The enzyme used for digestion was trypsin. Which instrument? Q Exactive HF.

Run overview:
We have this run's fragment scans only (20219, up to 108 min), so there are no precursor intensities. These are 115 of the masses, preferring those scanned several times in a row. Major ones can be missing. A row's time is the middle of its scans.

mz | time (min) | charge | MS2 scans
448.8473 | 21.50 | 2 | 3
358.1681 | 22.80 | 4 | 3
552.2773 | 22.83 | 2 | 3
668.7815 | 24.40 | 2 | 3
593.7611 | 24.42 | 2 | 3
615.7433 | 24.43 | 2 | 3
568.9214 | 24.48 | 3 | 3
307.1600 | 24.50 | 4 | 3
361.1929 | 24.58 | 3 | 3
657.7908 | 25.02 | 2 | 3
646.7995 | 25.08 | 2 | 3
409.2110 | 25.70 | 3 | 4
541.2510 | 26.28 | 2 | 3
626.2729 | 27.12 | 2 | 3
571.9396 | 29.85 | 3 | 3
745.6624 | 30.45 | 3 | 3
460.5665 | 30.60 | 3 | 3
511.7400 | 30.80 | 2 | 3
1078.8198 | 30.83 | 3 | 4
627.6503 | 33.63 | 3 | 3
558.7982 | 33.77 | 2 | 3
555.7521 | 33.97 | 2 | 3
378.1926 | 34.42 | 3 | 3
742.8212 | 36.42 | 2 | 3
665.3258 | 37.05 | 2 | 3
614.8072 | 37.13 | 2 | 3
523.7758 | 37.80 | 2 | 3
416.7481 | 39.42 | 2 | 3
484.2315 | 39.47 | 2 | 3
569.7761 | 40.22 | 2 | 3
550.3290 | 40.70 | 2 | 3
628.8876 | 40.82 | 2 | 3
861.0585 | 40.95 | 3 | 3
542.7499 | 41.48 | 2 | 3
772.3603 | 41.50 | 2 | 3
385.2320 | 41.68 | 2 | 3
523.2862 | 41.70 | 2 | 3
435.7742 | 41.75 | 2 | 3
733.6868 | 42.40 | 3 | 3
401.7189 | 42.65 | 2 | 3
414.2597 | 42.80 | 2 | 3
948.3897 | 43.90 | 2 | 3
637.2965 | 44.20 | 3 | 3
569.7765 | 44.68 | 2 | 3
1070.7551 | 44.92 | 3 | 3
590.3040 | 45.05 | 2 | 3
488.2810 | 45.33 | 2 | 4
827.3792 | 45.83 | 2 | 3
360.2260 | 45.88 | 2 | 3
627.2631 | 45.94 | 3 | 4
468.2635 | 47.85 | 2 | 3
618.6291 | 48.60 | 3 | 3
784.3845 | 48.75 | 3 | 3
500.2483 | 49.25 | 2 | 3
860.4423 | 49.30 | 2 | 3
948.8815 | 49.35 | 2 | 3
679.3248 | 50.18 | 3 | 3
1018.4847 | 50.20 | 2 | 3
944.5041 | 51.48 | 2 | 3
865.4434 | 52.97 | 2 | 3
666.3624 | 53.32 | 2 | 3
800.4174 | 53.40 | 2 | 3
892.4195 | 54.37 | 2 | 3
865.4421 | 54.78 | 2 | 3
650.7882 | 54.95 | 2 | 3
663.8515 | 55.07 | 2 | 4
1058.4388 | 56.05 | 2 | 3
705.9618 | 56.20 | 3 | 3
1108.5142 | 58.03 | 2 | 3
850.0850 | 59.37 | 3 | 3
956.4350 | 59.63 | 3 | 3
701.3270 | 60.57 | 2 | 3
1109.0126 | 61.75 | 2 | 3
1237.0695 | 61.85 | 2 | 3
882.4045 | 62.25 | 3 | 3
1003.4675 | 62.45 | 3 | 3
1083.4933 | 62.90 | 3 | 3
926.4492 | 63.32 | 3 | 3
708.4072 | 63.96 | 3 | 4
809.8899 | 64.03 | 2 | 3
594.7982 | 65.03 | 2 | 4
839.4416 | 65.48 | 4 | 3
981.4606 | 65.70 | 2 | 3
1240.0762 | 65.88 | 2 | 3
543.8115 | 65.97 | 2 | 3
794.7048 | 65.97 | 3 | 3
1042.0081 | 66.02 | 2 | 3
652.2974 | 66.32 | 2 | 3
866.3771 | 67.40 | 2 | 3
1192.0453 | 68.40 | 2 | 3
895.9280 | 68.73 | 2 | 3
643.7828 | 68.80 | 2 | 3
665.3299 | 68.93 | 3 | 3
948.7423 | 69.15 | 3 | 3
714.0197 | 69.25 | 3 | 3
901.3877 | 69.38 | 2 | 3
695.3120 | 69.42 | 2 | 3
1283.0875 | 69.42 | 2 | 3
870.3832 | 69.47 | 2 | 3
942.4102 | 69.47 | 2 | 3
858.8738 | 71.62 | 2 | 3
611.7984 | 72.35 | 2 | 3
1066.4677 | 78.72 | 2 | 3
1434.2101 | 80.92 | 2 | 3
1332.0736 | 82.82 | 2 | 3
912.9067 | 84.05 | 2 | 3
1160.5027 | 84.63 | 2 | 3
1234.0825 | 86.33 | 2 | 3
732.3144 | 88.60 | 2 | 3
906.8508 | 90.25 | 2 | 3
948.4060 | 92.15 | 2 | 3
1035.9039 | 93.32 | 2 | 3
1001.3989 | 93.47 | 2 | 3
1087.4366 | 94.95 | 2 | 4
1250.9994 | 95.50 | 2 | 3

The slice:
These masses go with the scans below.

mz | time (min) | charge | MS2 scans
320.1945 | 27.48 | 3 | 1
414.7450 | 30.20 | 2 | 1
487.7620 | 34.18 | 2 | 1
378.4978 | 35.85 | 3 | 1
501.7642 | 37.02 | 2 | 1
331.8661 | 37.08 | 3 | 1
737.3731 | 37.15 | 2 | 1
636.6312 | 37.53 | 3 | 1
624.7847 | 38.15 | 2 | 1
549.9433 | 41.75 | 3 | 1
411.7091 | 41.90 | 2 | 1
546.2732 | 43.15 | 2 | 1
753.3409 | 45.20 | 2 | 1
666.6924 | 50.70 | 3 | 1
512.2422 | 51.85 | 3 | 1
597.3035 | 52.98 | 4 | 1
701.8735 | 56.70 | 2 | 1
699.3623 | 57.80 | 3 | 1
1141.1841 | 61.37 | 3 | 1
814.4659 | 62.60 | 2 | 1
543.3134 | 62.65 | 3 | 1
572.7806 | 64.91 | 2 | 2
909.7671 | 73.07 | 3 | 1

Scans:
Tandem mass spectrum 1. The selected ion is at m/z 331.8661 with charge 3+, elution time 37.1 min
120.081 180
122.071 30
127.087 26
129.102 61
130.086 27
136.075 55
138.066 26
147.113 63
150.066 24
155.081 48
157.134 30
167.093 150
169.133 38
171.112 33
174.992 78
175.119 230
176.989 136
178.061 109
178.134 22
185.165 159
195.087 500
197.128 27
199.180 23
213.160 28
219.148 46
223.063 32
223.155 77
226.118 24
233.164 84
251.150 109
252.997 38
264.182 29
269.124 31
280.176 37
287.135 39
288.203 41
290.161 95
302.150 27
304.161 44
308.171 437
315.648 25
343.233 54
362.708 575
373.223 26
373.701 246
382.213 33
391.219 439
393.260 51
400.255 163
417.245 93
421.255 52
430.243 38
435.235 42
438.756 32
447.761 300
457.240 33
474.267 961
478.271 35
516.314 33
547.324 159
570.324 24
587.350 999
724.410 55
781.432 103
What each peak is:
y5: 587.35
y4: 474.27
y6++: 362.71
int(GH): 195.09
y7++: 391.22
int(LGH): 308.17
y8++: 447.76
y1: 175.12
a2: 185.17
int(GH-CO): 167.09
int(HL): 251.15
y7: 781.43
y3: 417.25
int(HL-CO): 223.16
y6: 724.41
int(LGHL): 421.26
y2: 304.16
y2-NH3: 287.14
y7-H2O++: 382.21
int(LG): 171.11
y4-NH3: 457.24
y8-H2O++: 438.76
b2: 213.16
y5-NH3: 570.32
Top candidate: VLGHLGLER
Confidence: high

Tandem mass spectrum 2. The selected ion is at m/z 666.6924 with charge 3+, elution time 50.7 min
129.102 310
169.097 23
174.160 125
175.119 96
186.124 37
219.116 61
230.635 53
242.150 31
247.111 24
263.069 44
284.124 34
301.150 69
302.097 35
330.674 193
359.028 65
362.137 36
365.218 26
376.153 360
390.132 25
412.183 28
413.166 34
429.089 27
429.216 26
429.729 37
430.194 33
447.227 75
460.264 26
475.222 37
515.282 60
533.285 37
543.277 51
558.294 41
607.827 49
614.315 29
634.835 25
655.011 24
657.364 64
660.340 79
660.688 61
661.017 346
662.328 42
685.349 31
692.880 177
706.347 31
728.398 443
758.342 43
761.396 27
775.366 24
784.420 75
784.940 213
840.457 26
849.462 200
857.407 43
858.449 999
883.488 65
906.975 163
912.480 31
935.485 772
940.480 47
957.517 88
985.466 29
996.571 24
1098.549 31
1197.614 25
What each peak is:
y17++: 935.49
y13++: 728.40
p-NH3+++: 661.02
y14++: 784.94
y15++: 849.46
y5++: 330.67
y12++: 692.88
y16++: 906.98
y1: 175.12
y5: 660.34
b8: 784.42
b3: 301.15
b9: 883.49
y11++: 657.36
p-H2O+++: 660.69
a5: 515.28
y3++: 230.64
b5: 543.28
y10++: 607.83
y7-NH3: 857.41
y6-NH3: 758.34
y9++: 558.29
b2: 186.12
int(GDE): 302.10
b3-NH3: 284.12
b4-NH3: 413.17
b4: 430.19
y9-NH3: 1098.55
b17++: 912.48
b7: 685.35
int(LQ): 242.15
y8-NH3: 985.47
b6: 614.32
b4-H2O: 412.18
b15-NH3++: 761.40
y15-H2O++: 840.46
y3: 460.26
y10-NH3: 1197.61
b10: 996.57
y6: 775.37
b2-NH3: 169.10
Top candidate: KGDEIAAVVLQVDAERER
Confidence: high

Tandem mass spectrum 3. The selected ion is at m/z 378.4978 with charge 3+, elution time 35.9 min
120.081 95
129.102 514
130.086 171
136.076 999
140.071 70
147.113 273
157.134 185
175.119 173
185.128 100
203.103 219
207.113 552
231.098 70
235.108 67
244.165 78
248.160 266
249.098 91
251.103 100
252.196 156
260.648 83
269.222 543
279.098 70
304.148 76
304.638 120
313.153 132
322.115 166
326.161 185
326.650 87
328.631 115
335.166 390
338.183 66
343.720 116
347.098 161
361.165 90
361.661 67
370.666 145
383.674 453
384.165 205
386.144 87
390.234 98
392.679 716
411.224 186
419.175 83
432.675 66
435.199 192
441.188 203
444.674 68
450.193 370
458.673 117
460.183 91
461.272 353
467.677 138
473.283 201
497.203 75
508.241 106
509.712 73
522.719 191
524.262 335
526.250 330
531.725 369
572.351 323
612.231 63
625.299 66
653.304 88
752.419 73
What each peak is: -
Top candidate: no confident match

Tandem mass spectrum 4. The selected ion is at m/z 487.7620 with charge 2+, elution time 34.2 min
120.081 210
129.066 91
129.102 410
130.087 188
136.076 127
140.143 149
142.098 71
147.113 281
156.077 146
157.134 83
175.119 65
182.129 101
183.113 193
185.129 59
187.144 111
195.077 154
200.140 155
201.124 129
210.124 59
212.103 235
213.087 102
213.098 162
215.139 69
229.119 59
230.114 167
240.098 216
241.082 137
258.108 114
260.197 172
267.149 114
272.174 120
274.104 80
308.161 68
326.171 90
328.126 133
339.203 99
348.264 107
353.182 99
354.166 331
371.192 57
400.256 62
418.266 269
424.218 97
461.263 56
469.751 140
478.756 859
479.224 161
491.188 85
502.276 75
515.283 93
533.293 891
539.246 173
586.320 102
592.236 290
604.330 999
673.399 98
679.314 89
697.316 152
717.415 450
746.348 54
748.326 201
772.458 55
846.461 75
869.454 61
What each peak is:
y6: 604.33
y5: 533.29
p-H2O++: 478.76
y7: 717.42
y1-H2O: 129.10
b3-NH3: 354.17
y1: 147.11
y4: 418.27
b2-H2O: 240.10
y1-NH3: 130.09
b5-H2O: 539.25
y2: 260.20
a2: 230.11
b7-H2O: 697.32
b2-NH3: 241.08
y4-NH3++: 201.12
b2: 258.11
y5++: 267.15
int(TL-CO): 187.14
y6-H2O: 586.32
b3-H2O: 353.18
b4-H2O: 424.22
y5-H2O: 515.28
int(LA-CO): 157.13
int(N(deam)GT): 274.10
y8: 846.46
int(TL): 215.14
y4-H2O: 400.26
int(LA): 185.13
b3: 371.19
Top candidate: QELAN(deam)GTLK
Confidence: high

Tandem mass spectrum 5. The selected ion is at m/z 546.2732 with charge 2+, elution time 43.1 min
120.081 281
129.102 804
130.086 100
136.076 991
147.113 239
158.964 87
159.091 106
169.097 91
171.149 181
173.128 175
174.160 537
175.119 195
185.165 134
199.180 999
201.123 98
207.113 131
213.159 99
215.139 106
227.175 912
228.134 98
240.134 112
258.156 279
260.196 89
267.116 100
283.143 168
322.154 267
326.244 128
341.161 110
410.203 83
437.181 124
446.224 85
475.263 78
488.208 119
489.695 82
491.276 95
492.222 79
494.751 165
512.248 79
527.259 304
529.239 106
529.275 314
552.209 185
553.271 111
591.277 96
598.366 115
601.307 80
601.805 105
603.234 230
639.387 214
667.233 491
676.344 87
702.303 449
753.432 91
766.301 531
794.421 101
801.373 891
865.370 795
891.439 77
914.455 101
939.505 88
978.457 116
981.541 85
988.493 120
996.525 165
What each peak is:
a2: 199.18
b2: 227.18
y7-CH4SO: 801.37
y7: 865.37
y6: 766.30
y5: 667.23
y6-CH4SO: 702.30
y2-CH4SO: 258.16
y2: 322.15
y5-CH4SO: 603.23
y1: 175.12
y4: 552.21
b3: 326.24
y3: 437.18
y4-CH4SO: 488.21
y8: 978.46
y8-CH4SO: 914.46
Top candidate: ILVVDDDM(ox)R
Confidence: high

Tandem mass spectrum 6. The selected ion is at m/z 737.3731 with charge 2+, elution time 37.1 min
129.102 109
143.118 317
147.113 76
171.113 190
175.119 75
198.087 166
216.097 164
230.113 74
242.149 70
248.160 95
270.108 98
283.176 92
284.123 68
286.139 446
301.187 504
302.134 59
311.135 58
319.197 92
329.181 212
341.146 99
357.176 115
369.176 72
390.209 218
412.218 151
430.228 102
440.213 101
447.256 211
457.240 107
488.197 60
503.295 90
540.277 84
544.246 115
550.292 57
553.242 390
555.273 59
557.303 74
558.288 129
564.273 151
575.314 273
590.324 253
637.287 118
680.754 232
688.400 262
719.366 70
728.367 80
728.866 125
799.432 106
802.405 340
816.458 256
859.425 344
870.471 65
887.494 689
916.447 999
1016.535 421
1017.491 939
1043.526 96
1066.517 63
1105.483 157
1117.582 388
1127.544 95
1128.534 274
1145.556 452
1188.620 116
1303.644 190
What each peak is:
y9: 916.45
y10: 1017.49
a4: 301.19
y11: 1145.56
y8: 859.43
y7: 802.41
int(GI-CO): 143.12
y11-NH3: 1128.53
y5: 590.32
y3: 390.21
b4: 329.18
int(GI): 171.11
b3-H2O: 198.09
b3: 216.10
y11-H2O++: 564.27
b6: 558.29
p-H2O++ 13C: 728.87
b5: 457.24
b5-NH3: 440.21
int(GPD): 270.11
y11-H2O: 1127.54
y4: 503.30
b6-H2O: 540.28
p-H2O++: 728.37
y1: 175.12
int(QT): 230.11
int(IQ): 242.15
b12-H2O: 1066.52
Top candidate: ASGIQTGGPDSLSQR
Confidence: fairly high

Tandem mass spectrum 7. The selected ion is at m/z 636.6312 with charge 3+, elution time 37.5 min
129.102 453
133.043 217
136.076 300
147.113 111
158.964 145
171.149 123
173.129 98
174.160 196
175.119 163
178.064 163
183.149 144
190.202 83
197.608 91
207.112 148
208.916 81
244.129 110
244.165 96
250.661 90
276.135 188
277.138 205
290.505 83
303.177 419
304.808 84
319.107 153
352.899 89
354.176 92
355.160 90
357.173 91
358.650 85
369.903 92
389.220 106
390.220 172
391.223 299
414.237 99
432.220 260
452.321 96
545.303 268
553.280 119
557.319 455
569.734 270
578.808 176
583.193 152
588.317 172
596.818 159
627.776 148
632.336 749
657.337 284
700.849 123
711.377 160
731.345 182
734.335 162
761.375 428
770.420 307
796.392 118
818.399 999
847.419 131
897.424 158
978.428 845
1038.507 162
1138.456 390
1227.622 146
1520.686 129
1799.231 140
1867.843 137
What each peak is:
y7: 818.40
y8: 978.43
y5: 632.34
y6: 761.38
y2: 303.18
y9: 1138.46
b7: 770.42
b6: 657.34
y9++: 569.73
y4: 545.30
y3: 432.22
imm(C(cam)): 133.04
int(M(ox)K): 276.14
y12++: 731.35
y1: 175.12
y15++: 897.42
b3: 319.11
int(KPII): 452.32
Top candidate: NGM(ox)KPIIC(cam)C(cam)GESLEQR
Confidence: high

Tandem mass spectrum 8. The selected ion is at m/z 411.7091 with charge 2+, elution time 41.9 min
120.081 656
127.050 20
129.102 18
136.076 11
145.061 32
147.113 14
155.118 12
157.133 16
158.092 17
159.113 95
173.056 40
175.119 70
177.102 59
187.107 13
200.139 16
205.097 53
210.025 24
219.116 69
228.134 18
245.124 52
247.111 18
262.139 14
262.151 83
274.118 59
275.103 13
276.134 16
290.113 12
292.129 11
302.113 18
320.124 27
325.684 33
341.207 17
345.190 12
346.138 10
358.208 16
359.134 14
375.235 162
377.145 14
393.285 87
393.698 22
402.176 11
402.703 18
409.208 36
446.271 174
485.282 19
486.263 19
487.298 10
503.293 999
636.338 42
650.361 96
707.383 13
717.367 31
What each peak is:
y4: 503.29
imm(F): 120.08
y5: 650.36
int(GF-CO): 177.10
int(GF): 205.10
b2: 173.06
y5++: 325.68
a2: 145.06
b3: 320.12
y4-NH3: 486.26
y4-H2O: 485.28
b3-H2O: 302.11
p-H2O++: 402.70
y1-H2O: 129.10
y1: 147.11
y6: 707.38
y6-H2O++: 345.19
a3: 292.13
Top candidate: DGFRAEK
Confidence: medium

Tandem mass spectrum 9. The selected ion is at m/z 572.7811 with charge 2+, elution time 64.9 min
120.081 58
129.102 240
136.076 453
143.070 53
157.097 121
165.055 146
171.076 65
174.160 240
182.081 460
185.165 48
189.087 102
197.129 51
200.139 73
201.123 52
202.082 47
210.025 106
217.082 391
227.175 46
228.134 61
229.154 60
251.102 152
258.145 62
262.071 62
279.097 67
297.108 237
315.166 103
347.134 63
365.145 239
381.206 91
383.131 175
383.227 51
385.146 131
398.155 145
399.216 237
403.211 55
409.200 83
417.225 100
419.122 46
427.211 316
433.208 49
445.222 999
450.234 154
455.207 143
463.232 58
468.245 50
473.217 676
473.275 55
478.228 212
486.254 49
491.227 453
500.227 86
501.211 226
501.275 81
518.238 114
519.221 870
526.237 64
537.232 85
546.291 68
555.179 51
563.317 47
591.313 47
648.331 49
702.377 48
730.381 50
What each peak is:
y1: 182.08
imm(Y): 136.08
b3: 365.15
y2: 297.11
b4: 478.23
a4: 450.23
b2: 251.10
y3: 398.16
int(SNL): 315.17
y2-H2O: 279.10
b3-H2O: 347.13
int(GVT): 258.15
b7-NH3: 730.38
b6: 648.33
b5: 591.31
a5: 563.32
Top candidate: YSNLLGVTDY
Confidence: low
Runners-up: YSNLIGVTDY (low)
The I/L forms fit the peaks equally well.

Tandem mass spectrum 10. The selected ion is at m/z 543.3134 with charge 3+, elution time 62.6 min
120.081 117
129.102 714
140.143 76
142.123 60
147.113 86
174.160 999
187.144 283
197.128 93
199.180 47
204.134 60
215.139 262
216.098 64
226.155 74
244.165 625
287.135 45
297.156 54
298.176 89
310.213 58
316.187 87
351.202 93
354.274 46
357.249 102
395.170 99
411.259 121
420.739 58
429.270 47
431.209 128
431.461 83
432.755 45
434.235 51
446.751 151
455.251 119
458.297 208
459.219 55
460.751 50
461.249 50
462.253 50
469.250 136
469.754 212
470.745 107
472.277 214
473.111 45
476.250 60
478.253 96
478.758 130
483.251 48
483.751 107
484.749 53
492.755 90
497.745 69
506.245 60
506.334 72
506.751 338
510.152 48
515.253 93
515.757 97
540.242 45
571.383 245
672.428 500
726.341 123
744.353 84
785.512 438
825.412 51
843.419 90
What each peak is:
y1-H2O: 129.10
y2: 244.17
y6: 672.43
y7: 785.51
a2: 187.14
b2: 215.14
y5: 571.38
y4: 458.30
b8-H2O: 726.34
y3: 357.25
b2-H2O: 197.13
b9: 843.42
int(TIT-H2O): 298.18
int(TIT): 316.19
y1: 147.11
b8: 744.35
y2-H2O: 226.16
b9-H2O: 825.41
b5-H2O: 483.25
int(LTIT): 429.27
int(ASQ): 287.14
Top candidate: ITASQADGVLTITLPK
Confidence: high

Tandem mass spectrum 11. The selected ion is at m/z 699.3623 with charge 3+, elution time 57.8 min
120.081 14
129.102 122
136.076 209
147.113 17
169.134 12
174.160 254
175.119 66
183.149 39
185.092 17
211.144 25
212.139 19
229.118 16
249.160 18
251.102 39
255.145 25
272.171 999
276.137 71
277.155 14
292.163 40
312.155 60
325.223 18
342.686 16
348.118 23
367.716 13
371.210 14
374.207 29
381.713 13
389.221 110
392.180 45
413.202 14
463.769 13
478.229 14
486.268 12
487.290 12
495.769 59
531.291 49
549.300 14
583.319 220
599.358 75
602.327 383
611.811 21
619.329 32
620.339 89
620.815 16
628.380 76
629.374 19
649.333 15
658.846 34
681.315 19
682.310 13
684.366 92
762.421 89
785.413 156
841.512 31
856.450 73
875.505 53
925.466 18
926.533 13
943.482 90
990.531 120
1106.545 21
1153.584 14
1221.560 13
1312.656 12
What each peak is:
y2: 272.17
y5: 583.32
imm(Y): 136.08
y7: 785.41
b8: 990.53
b3: 389.22
y6: 684.37
y9: 943.48
b6: 762.42
b5: 599.36
y8: 856.45
b2: 276.14
y1: 175.12
int(PVD): 312.16
b8++: 495.77
b7: 875.51
int(YLD): 392.18
y5++: 292.16
int(LP-CO): 183.15
int(YS): 251.10
int(PIY): 374.21
int(LP): 211.14
y2-NH3: 255.15
b10-H2O++: 611.81
y10: 1106.55
b2-CH4SO: 212.14
int(IY-CO): 249.16
b3-CH4SO: 325.22
y9-H2O: 925.47
b10++: 620.82
int(LD): 229.12
y6++: 342.69
int(TPVD): 413.20
int(IY): 277.16
b3-H2O: 371.21
b9: 1153.58
b6++: 381.71
b8-CH4SO: 926.53
int(LPIY): 487.29
b4: 486.27
Top candidate: M(ox)KLPIYLDYSATTPVDPR
Confidence: high

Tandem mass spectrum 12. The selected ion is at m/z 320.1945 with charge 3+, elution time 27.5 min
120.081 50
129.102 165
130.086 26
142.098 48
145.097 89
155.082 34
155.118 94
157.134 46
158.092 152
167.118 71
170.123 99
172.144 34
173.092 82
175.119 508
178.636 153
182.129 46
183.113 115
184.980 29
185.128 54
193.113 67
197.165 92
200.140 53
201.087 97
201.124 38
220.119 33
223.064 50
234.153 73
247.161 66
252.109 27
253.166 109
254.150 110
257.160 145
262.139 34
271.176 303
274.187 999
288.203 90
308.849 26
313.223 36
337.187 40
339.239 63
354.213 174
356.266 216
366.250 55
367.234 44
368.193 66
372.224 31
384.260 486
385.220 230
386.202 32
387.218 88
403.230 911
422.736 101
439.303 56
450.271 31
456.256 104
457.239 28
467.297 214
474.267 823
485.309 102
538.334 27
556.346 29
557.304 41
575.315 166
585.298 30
What each peak is:
y2: 274.19
y3: 403.23
y4: 474.27
y1: 175.12
b4: 384.26
b3: 271.18
y3-H2O: 385.22
a4: 356.27
b5-H2O: 467.30
y5: 575.32
y1-NH3: 158.09
y2-NH3: 257.16
b2-NH3: 183.11
b3-NH3: 254.15
b3-H2O: 253.17
y4-H2O: 456.26
b5: 485.31
int(AE): 201.09
int(TA-CO): 145.10
int(TA): 173.09
b5-H2O++: 234.15
y3-H2O++: 193.11
b4-H2O: 366.25
int(AI): 185.13
b2: 200.14
b2-H2O: 182.13
int(AI-CO): 157.13
b4-NH3: 367.23
y5-H2O: 557.30
int(TA-H2O): 155.08
a2: 172.14
y3-NH3: 386.20
b6: 556.35
y4-NH3: 457.24
b6-H2O: 538.33
Top candidate: KAAITAEVR
Confidence: high

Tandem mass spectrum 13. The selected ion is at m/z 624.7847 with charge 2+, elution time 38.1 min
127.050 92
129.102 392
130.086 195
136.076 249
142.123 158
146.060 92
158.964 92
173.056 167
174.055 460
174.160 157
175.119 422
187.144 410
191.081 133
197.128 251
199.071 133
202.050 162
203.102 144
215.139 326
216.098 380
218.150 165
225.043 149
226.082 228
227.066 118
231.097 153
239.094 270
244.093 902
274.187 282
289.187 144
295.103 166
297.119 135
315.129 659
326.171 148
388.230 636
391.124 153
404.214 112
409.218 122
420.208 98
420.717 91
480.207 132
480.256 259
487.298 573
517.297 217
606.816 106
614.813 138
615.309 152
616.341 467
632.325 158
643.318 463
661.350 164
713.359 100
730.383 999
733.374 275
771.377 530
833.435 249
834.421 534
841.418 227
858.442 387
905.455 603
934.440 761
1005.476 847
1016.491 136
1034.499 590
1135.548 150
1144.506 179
What each peak is:
b2: 244.09
y8: 1005.48
y7: 934.44
b3: 315.13
y6: 771.38
y5: 643.32
y1: 175.12
a2: 216.10
y4: 480.26
imm(Y): 136.08
b2-H2O: 226.08
b3-H2O: 297.12
y3: 409.22
b2-NH3: 227.07
Top candidate: NEAYQYAAYR
Confidence: high

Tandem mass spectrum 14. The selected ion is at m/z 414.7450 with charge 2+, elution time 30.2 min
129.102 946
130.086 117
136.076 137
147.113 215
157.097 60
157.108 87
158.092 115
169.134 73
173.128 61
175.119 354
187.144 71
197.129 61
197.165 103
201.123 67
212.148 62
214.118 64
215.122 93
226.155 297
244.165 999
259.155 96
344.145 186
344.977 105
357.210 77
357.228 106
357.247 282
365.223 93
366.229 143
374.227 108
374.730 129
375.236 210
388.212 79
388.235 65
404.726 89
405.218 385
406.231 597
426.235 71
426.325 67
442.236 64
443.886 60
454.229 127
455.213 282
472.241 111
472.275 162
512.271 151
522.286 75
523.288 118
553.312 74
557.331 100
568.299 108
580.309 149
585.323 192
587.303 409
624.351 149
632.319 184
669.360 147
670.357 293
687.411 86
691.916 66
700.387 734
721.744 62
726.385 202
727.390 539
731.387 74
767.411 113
What each peak is:
y2: 244.17
y1-H2O: 129.10
y6: 700.39
p-NH3++: 406.23
y5: 587.30
y2-H2O: 226.16
b4-NH3: 455.21
y3: 357.25
y1: 147.11
b5: 585.32
int(LDD): 344.15
y4: 472.28
b4-H2O: 454.23
y1-NH3: 130.09
b4: 472.24
b5-NH3: 568.30
a5: 557.33
b3: 357.21
Top candidate: KLDDLPK
Confidence: high

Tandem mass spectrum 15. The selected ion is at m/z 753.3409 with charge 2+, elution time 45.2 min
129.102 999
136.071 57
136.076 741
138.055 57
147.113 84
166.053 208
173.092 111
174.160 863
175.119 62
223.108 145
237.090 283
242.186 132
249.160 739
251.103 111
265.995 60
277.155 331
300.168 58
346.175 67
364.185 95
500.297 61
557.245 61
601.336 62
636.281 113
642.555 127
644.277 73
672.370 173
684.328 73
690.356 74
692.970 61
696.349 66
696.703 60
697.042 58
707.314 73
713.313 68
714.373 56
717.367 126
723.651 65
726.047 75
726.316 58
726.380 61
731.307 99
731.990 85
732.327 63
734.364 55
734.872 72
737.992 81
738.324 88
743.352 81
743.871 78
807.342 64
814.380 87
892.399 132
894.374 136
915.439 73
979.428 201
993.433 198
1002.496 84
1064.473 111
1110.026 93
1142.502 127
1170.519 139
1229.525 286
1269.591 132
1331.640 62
What each peak is:
imm(Y): 136.08
a2: 249.16
b2: 277.16
y11: 1229.53
y2: 237.09
y1: 166.05
y9: 979.43
b10: 1170.52
y8: 892.40
b11: 1269.59
y10: 1142.50
y5: 636.28
y2-CH4SO: 173.09
b3: 364.19
b3-H2O: 346.18
Top candidate: YLSYSGAQHYVAM(ox)
Confidence: high

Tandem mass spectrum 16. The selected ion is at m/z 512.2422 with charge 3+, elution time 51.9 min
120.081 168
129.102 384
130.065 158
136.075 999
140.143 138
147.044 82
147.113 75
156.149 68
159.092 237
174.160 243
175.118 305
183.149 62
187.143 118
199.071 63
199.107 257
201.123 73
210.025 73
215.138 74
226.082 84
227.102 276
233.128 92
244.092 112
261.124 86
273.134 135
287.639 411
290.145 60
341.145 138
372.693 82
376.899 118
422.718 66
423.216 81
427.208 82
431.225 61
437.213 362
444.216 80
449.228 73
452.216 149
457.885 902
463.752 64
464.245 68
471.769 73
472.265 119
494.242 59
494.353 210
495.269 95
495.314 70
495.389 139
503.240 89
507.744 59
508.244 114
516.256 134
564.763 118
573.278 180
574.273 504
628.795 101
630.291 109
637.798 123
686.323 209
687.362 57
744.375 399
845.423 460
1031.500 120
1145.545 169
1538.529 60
What each peak is:
imm(Y): 136.08
y11+++: 457.89
y4: 574.27
y7: 845.42
y4++: 287.64
y6: 744.38
y3: 437.21
y1: 175.12
int(PE): 227.10
int(PE-CO): 199.11
imm(W): 159.09
y11++: 686.32
y9++: 573.28
y9: 1145.55
imm(F): 120.08
int(PEN): 341.15
y8++: 516.26
y10++: 637.80
y8: 1031.50
y9-NH3++: 564.76
int(EN): 244.09
y10-H2O++: 628.80
a2: 233.13
b2: 261.12
int(EN-H2O): 226.08
y6++: 372.69
y7++: 423.22
y2: 290.15
y8-NH3++: 507.74
y5: 687.36
Top candidate: YPENWTGLHFDR
Confidence: high

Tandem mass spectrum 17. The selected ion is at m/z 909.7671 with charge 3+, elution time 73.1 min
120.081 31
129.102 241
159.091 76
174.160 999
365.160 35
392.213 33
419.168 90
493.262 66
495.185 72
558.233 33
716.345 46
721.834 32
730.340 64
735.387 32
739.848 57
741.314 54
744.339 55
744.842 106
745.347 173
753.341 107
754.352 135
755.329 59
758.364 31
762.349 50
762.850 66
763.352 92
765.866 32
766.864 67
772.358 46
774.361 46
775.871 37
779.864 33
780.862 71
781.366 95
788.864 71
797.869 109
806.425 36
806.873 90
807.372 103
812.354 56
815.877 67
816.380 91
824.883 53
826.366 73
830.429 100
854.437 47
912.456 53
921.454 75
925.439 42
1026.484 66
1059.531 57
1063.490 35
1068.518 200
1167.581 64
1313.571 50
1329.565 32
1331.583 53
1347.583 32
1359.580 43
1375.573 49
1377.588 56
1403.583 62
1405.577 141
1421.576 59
What each peak is:
y1-H2O: 129.10
y10: 1068.52
b8-H2O: 781.37
y9: 921.45
y16-NH3++: 826.37
y5: 493.26
y11: 1167.58
b10: 1059.53
b9: 912.46
y8: 806.43
y4: 392.21
b6: 558.23
y7: 735.39
imm(F): 120.08
Top candidate: M(ox)GPGQALQLFDGSNQVFDAEITSASK
Confidence: fairly high

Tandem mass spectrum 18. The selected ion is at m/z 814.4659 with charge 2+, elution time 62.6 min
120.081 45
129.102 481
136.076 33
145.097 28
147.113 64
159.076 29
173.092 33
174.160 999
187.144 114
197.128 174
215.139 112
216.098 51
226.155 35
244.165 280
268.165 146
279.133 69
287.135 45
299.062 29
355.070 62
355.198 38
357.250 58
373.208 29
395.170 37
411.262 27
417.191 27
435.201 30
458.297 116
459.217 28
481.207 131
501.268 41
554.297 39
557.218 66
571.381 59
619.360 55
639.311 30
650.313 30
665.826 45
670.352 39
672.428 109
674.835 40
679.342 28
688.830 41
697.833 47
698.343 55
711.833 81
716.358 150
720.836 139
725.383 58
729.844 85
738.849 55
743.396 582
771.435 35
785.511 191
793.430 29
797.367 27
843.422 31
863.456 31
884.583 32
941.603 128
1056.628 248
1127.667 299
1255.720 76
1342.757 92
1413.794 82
The same neutral mass as scan 10, at another charge and at about the same time. Shared peaks include scan 10's b9, y1, y2, y3, y4, y5, y6 and y7.
What each peak is:
y1-H2O: 129.10
y11: 1127.67
y2: 244.17
y10: 1056.63
y7: 785.51
b2-H2O: 197.13
b3-H2O: 268.17
y9: 941.60
y4: 458.30
a2: 187.14
b2: 215.14
y6: 672.43
y13: 1342.76
y14: 1413.79
y12: 1255.72
y1: 147.11
y5: 571.38
y3: 357.25
y12-H2O++: 619.36
int(SQ): 216.10
int(ASQ): 287.14
b5: 501.27
b6-H2O: 554.30
b4-H2O: 355.20
y2-H2O: 226.16
int(TA): 173.09
y8: 884.58
b9: 843.42
int(AS): 159.08
b4: 373.21
int(TA-CO): 145.10
Top candidate: ITASQADGVLTITLPK
Confidence: high

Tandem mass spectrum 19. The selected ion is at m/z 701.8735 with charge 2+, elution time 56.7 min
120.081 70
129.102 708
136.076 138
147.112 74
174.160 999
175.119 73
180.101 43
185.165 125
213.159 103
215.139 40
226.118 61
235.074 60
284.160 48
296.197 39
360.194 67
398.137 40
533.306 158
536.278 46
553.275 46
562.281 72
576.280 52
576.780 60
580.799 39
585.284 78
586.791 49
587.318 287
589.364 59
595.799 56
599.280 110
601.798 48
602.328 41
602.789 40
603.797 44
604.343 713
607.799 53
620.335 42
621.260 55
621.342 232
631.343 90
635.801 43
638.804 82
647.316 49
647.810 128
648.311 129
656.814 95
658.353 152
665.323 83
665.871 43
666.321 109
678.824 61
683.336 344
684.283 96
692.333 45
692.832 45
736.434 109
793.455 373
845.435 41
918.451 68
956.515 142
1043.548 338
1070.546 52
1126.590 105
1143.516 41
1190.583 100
What each peak is:
y7: 793.46
y9: 1043.55
y8: 956.52
imm(Y): 136.08
a2: 185.17
y6: 736.43
y10-CH4SO: 1126.59
b2: 213.16
y10: 1190.58
y1: 175.12
imm(F): 120.08
b3: 360.19
y5: 589.36
y10++: 595.80
y10-H2O++: 586.79
int(M(ox)SY): 398.14
b3-CH4SO: 296.20
Top candidate: VLM(ox)SYGFTTIVR
Confidence: high

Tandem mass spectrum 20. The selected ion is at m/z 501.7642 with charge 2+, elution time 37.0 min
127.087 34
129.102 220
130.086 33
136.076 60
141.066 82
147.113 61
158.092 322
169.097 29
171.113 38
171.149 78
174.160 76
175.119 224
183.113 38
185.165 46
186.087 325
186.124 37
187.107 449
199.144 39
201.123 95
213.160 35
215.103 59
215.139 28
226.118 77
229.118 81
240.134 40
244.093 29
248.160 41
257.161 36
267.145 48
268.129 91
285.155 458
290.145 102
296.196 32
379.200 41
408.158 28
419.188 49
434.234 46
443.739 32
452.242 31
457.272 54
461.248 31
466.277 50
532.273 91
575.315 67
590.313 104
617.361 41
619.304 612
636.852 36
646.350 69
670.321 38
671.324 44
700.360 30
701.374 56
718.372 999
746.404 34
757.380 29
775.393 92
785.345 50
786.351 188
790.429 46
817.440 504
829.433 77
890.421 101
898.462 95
What each peak is:
y6: 718.37
y5: 619.30
y7: 817.44
b3: 285.16
int(VS): 187.11
b2: 186.09
a2: 158.09
y1: 175.12
y2: 290.15
int(SI): 201.12
b3-NH3: 268.13
y4: 532.27
int(VV-CO): 171.15
y3: 419.19
b3-H2O: 267.15
int(VV): 199.14
int(SI-H2O): 183.11
int(AV): 171.11
a3: 257.16
y6-H2O: 700.36
int(VS-H2O): 169.10
Top candidate: NAVVSIEDR
Confidence: high

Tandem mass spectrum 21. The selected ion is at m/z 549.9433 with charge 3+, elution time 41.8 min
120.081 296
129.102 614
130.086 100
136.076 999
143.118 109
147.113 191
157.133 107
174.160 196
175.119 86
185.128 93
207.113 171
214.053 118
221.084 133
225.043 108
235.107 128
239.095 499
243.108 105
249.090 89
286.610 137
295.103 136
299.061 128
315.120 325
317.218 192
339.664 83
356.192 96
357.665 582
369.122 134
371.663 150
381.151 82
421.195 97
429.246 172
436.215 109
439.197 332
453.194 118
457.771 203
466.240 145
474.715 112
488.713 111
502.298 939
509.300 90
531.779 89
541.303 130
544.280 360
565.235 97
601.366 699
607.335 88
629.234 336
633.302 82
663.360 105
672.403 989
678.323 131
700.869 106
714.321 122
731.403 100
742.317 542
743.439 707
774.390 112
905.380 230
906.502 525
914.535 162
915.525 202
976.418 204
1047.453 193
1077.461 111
What each peak is:
imm(Y): 136.08
y7: 672.40
y5: 502.30
y8: 743.44
y6: 601.37
y1-H2O: 129.10
b7: 742.32
y9: 906.50
b6: 629.23
b6++: 315.12
b8: 905.38
b9: 976.42
b10: 1047.45
y3: 317.22
y1: 147.11
int(YA-CO): 207.11
b7++: 371.66
b5++: 286.61
b7-CH4SO: 678.32
int(YA): 235.11
a7: 714.32
b8++: 453.19
b9++: 488.71
int(GQG): 243.11
y1-NH3: 130.09
b6-CH4SO: 565.24
int(AVGQ): 356.19
b2: 249.09
y12++: 607.34
int(ADHG): 381.15
Top candidate: TM(ox)ADHGIYAAVGQGIK
Confidence: high

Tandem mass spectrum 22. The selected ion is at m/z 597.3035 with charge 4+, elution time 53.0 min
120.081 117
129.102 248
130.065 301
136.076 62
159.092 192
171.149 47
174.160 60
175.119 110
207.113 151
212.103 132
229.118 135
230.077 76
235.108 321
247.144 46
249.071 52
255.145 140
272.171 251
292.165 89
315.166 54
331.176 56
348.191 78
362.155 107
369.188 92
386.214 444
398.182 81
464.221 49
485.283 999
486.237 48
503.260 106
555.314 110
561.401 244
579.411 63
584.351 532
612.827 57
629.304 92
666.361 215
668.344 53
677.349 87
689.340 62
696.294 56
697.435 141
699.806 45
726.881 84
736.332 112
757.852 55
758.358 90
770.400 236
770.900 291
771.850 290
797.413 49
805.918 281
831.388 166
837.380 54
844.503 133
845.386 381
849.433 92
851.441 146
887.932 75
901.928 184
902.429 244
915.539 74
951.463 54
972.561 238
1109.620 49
What each peak is:
y4: 485.28
y5: 584.35
y3: 386.21
b15++: 845.39
y14++ 13C: 770.90
b14++: 771.85
y15++: 805.92
y2: 272.17
b16++ 13C: 902.43
y9: 972.56
y14++: 770.40
imm(W): 159.09
b16++: 901.93
y6: 697.44
y2-NH3: 255.15
int(VE): 229.12
y7: 844.50
int(PN): 212.10
imm(F): 120.08
b13++: 736.33
y1: 175.12
y10++: 555.31
b4: 503.26
y3-NH3: 369.19
y16++: 849.43
b6-H2O: 758.36
b2: 292.17
y12++: 677.35
y13++: 726.88
int(PNW): 398.18
y8: 915.54
b5: 689.34
imm(Y): 136.08
y11++: 612.83
b17++: 951.46
y12-H2O++: 668.34
y10: 1109.62
b4-NH3: 486.24
Top candidate: KYPNWSASVEDHGAFLVVNPR
Confidence: high

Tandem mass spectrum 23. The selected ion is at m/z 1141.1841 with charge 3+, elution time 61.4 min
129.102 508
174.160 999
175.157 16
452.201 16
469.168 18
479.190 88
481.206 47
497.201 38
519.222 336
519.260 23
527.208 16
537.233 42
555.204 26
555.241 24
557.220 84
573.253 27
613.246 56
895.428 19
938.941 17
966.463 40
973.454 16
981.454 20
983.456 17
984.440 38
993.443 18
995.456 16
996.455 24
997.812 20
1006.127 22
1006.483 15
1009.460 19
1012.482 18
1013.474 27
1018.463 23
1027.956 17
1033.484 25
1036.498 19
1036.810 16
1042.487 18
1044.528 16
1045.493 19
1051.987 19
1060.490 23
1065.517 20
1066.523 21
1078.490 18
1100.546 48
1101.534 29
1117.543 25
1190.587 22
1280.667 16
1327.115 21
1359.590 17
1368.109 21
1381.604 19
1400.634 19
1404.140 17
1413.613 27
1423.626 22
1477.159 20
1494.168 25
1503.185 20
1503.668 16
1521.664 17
What each peak is: -
Top candidate: no peptide assigned

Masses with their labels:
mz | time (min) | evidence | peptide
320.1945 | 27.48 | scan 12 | KAAITAEVR
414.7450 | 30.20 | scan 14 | KLDDLPK
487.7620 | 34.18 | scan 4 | QELAN(deam)GTLK
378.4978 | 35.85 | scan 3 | unassigned
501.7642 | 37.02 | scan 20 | NAVVSIEDR
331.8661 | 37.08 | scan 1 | VLGHLGLER
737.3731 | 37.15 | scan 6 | ASGIQTGGPDSLSQR
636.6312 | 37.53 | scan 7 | NGM(ox)KPIIC(cam)C(cam)GESLEQR
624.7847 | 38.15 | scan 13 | NEAYQYAAYR
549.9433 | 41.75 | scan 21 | TM(ox)ADHGIYAAVGQGIK
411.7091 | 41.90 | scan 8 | DGFRAEK (uncertain)
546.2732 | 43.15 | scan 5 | ILVVDDDM(ox)R
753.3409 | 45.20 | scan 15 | YLSYSGAQHYVAM(ox)
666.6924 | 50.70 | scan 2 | KGDEIAAVVLQVDAERER
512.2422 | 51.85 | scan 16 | YPENWTGLHFDR
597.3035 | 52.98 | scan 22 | KYPNWSASVEDHGAFLVVNPR
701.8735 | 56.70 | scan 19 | VLM(ox)SYGFTTIVR
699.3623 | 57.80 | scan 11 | M(ox)KLPIYLDYSATTPVDPR
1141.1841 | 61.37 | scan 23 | unassigned
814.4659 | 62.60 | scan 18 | ITASQADGVLTITLPK
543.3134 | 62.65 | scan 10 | ITASQADGVLTITLPK
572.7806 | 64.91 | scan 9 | YSNLLGVTDY (I or L uncertain)
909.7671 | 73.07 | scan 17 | M(ox)GPGQALQLFDGSNQVFDAEITSASK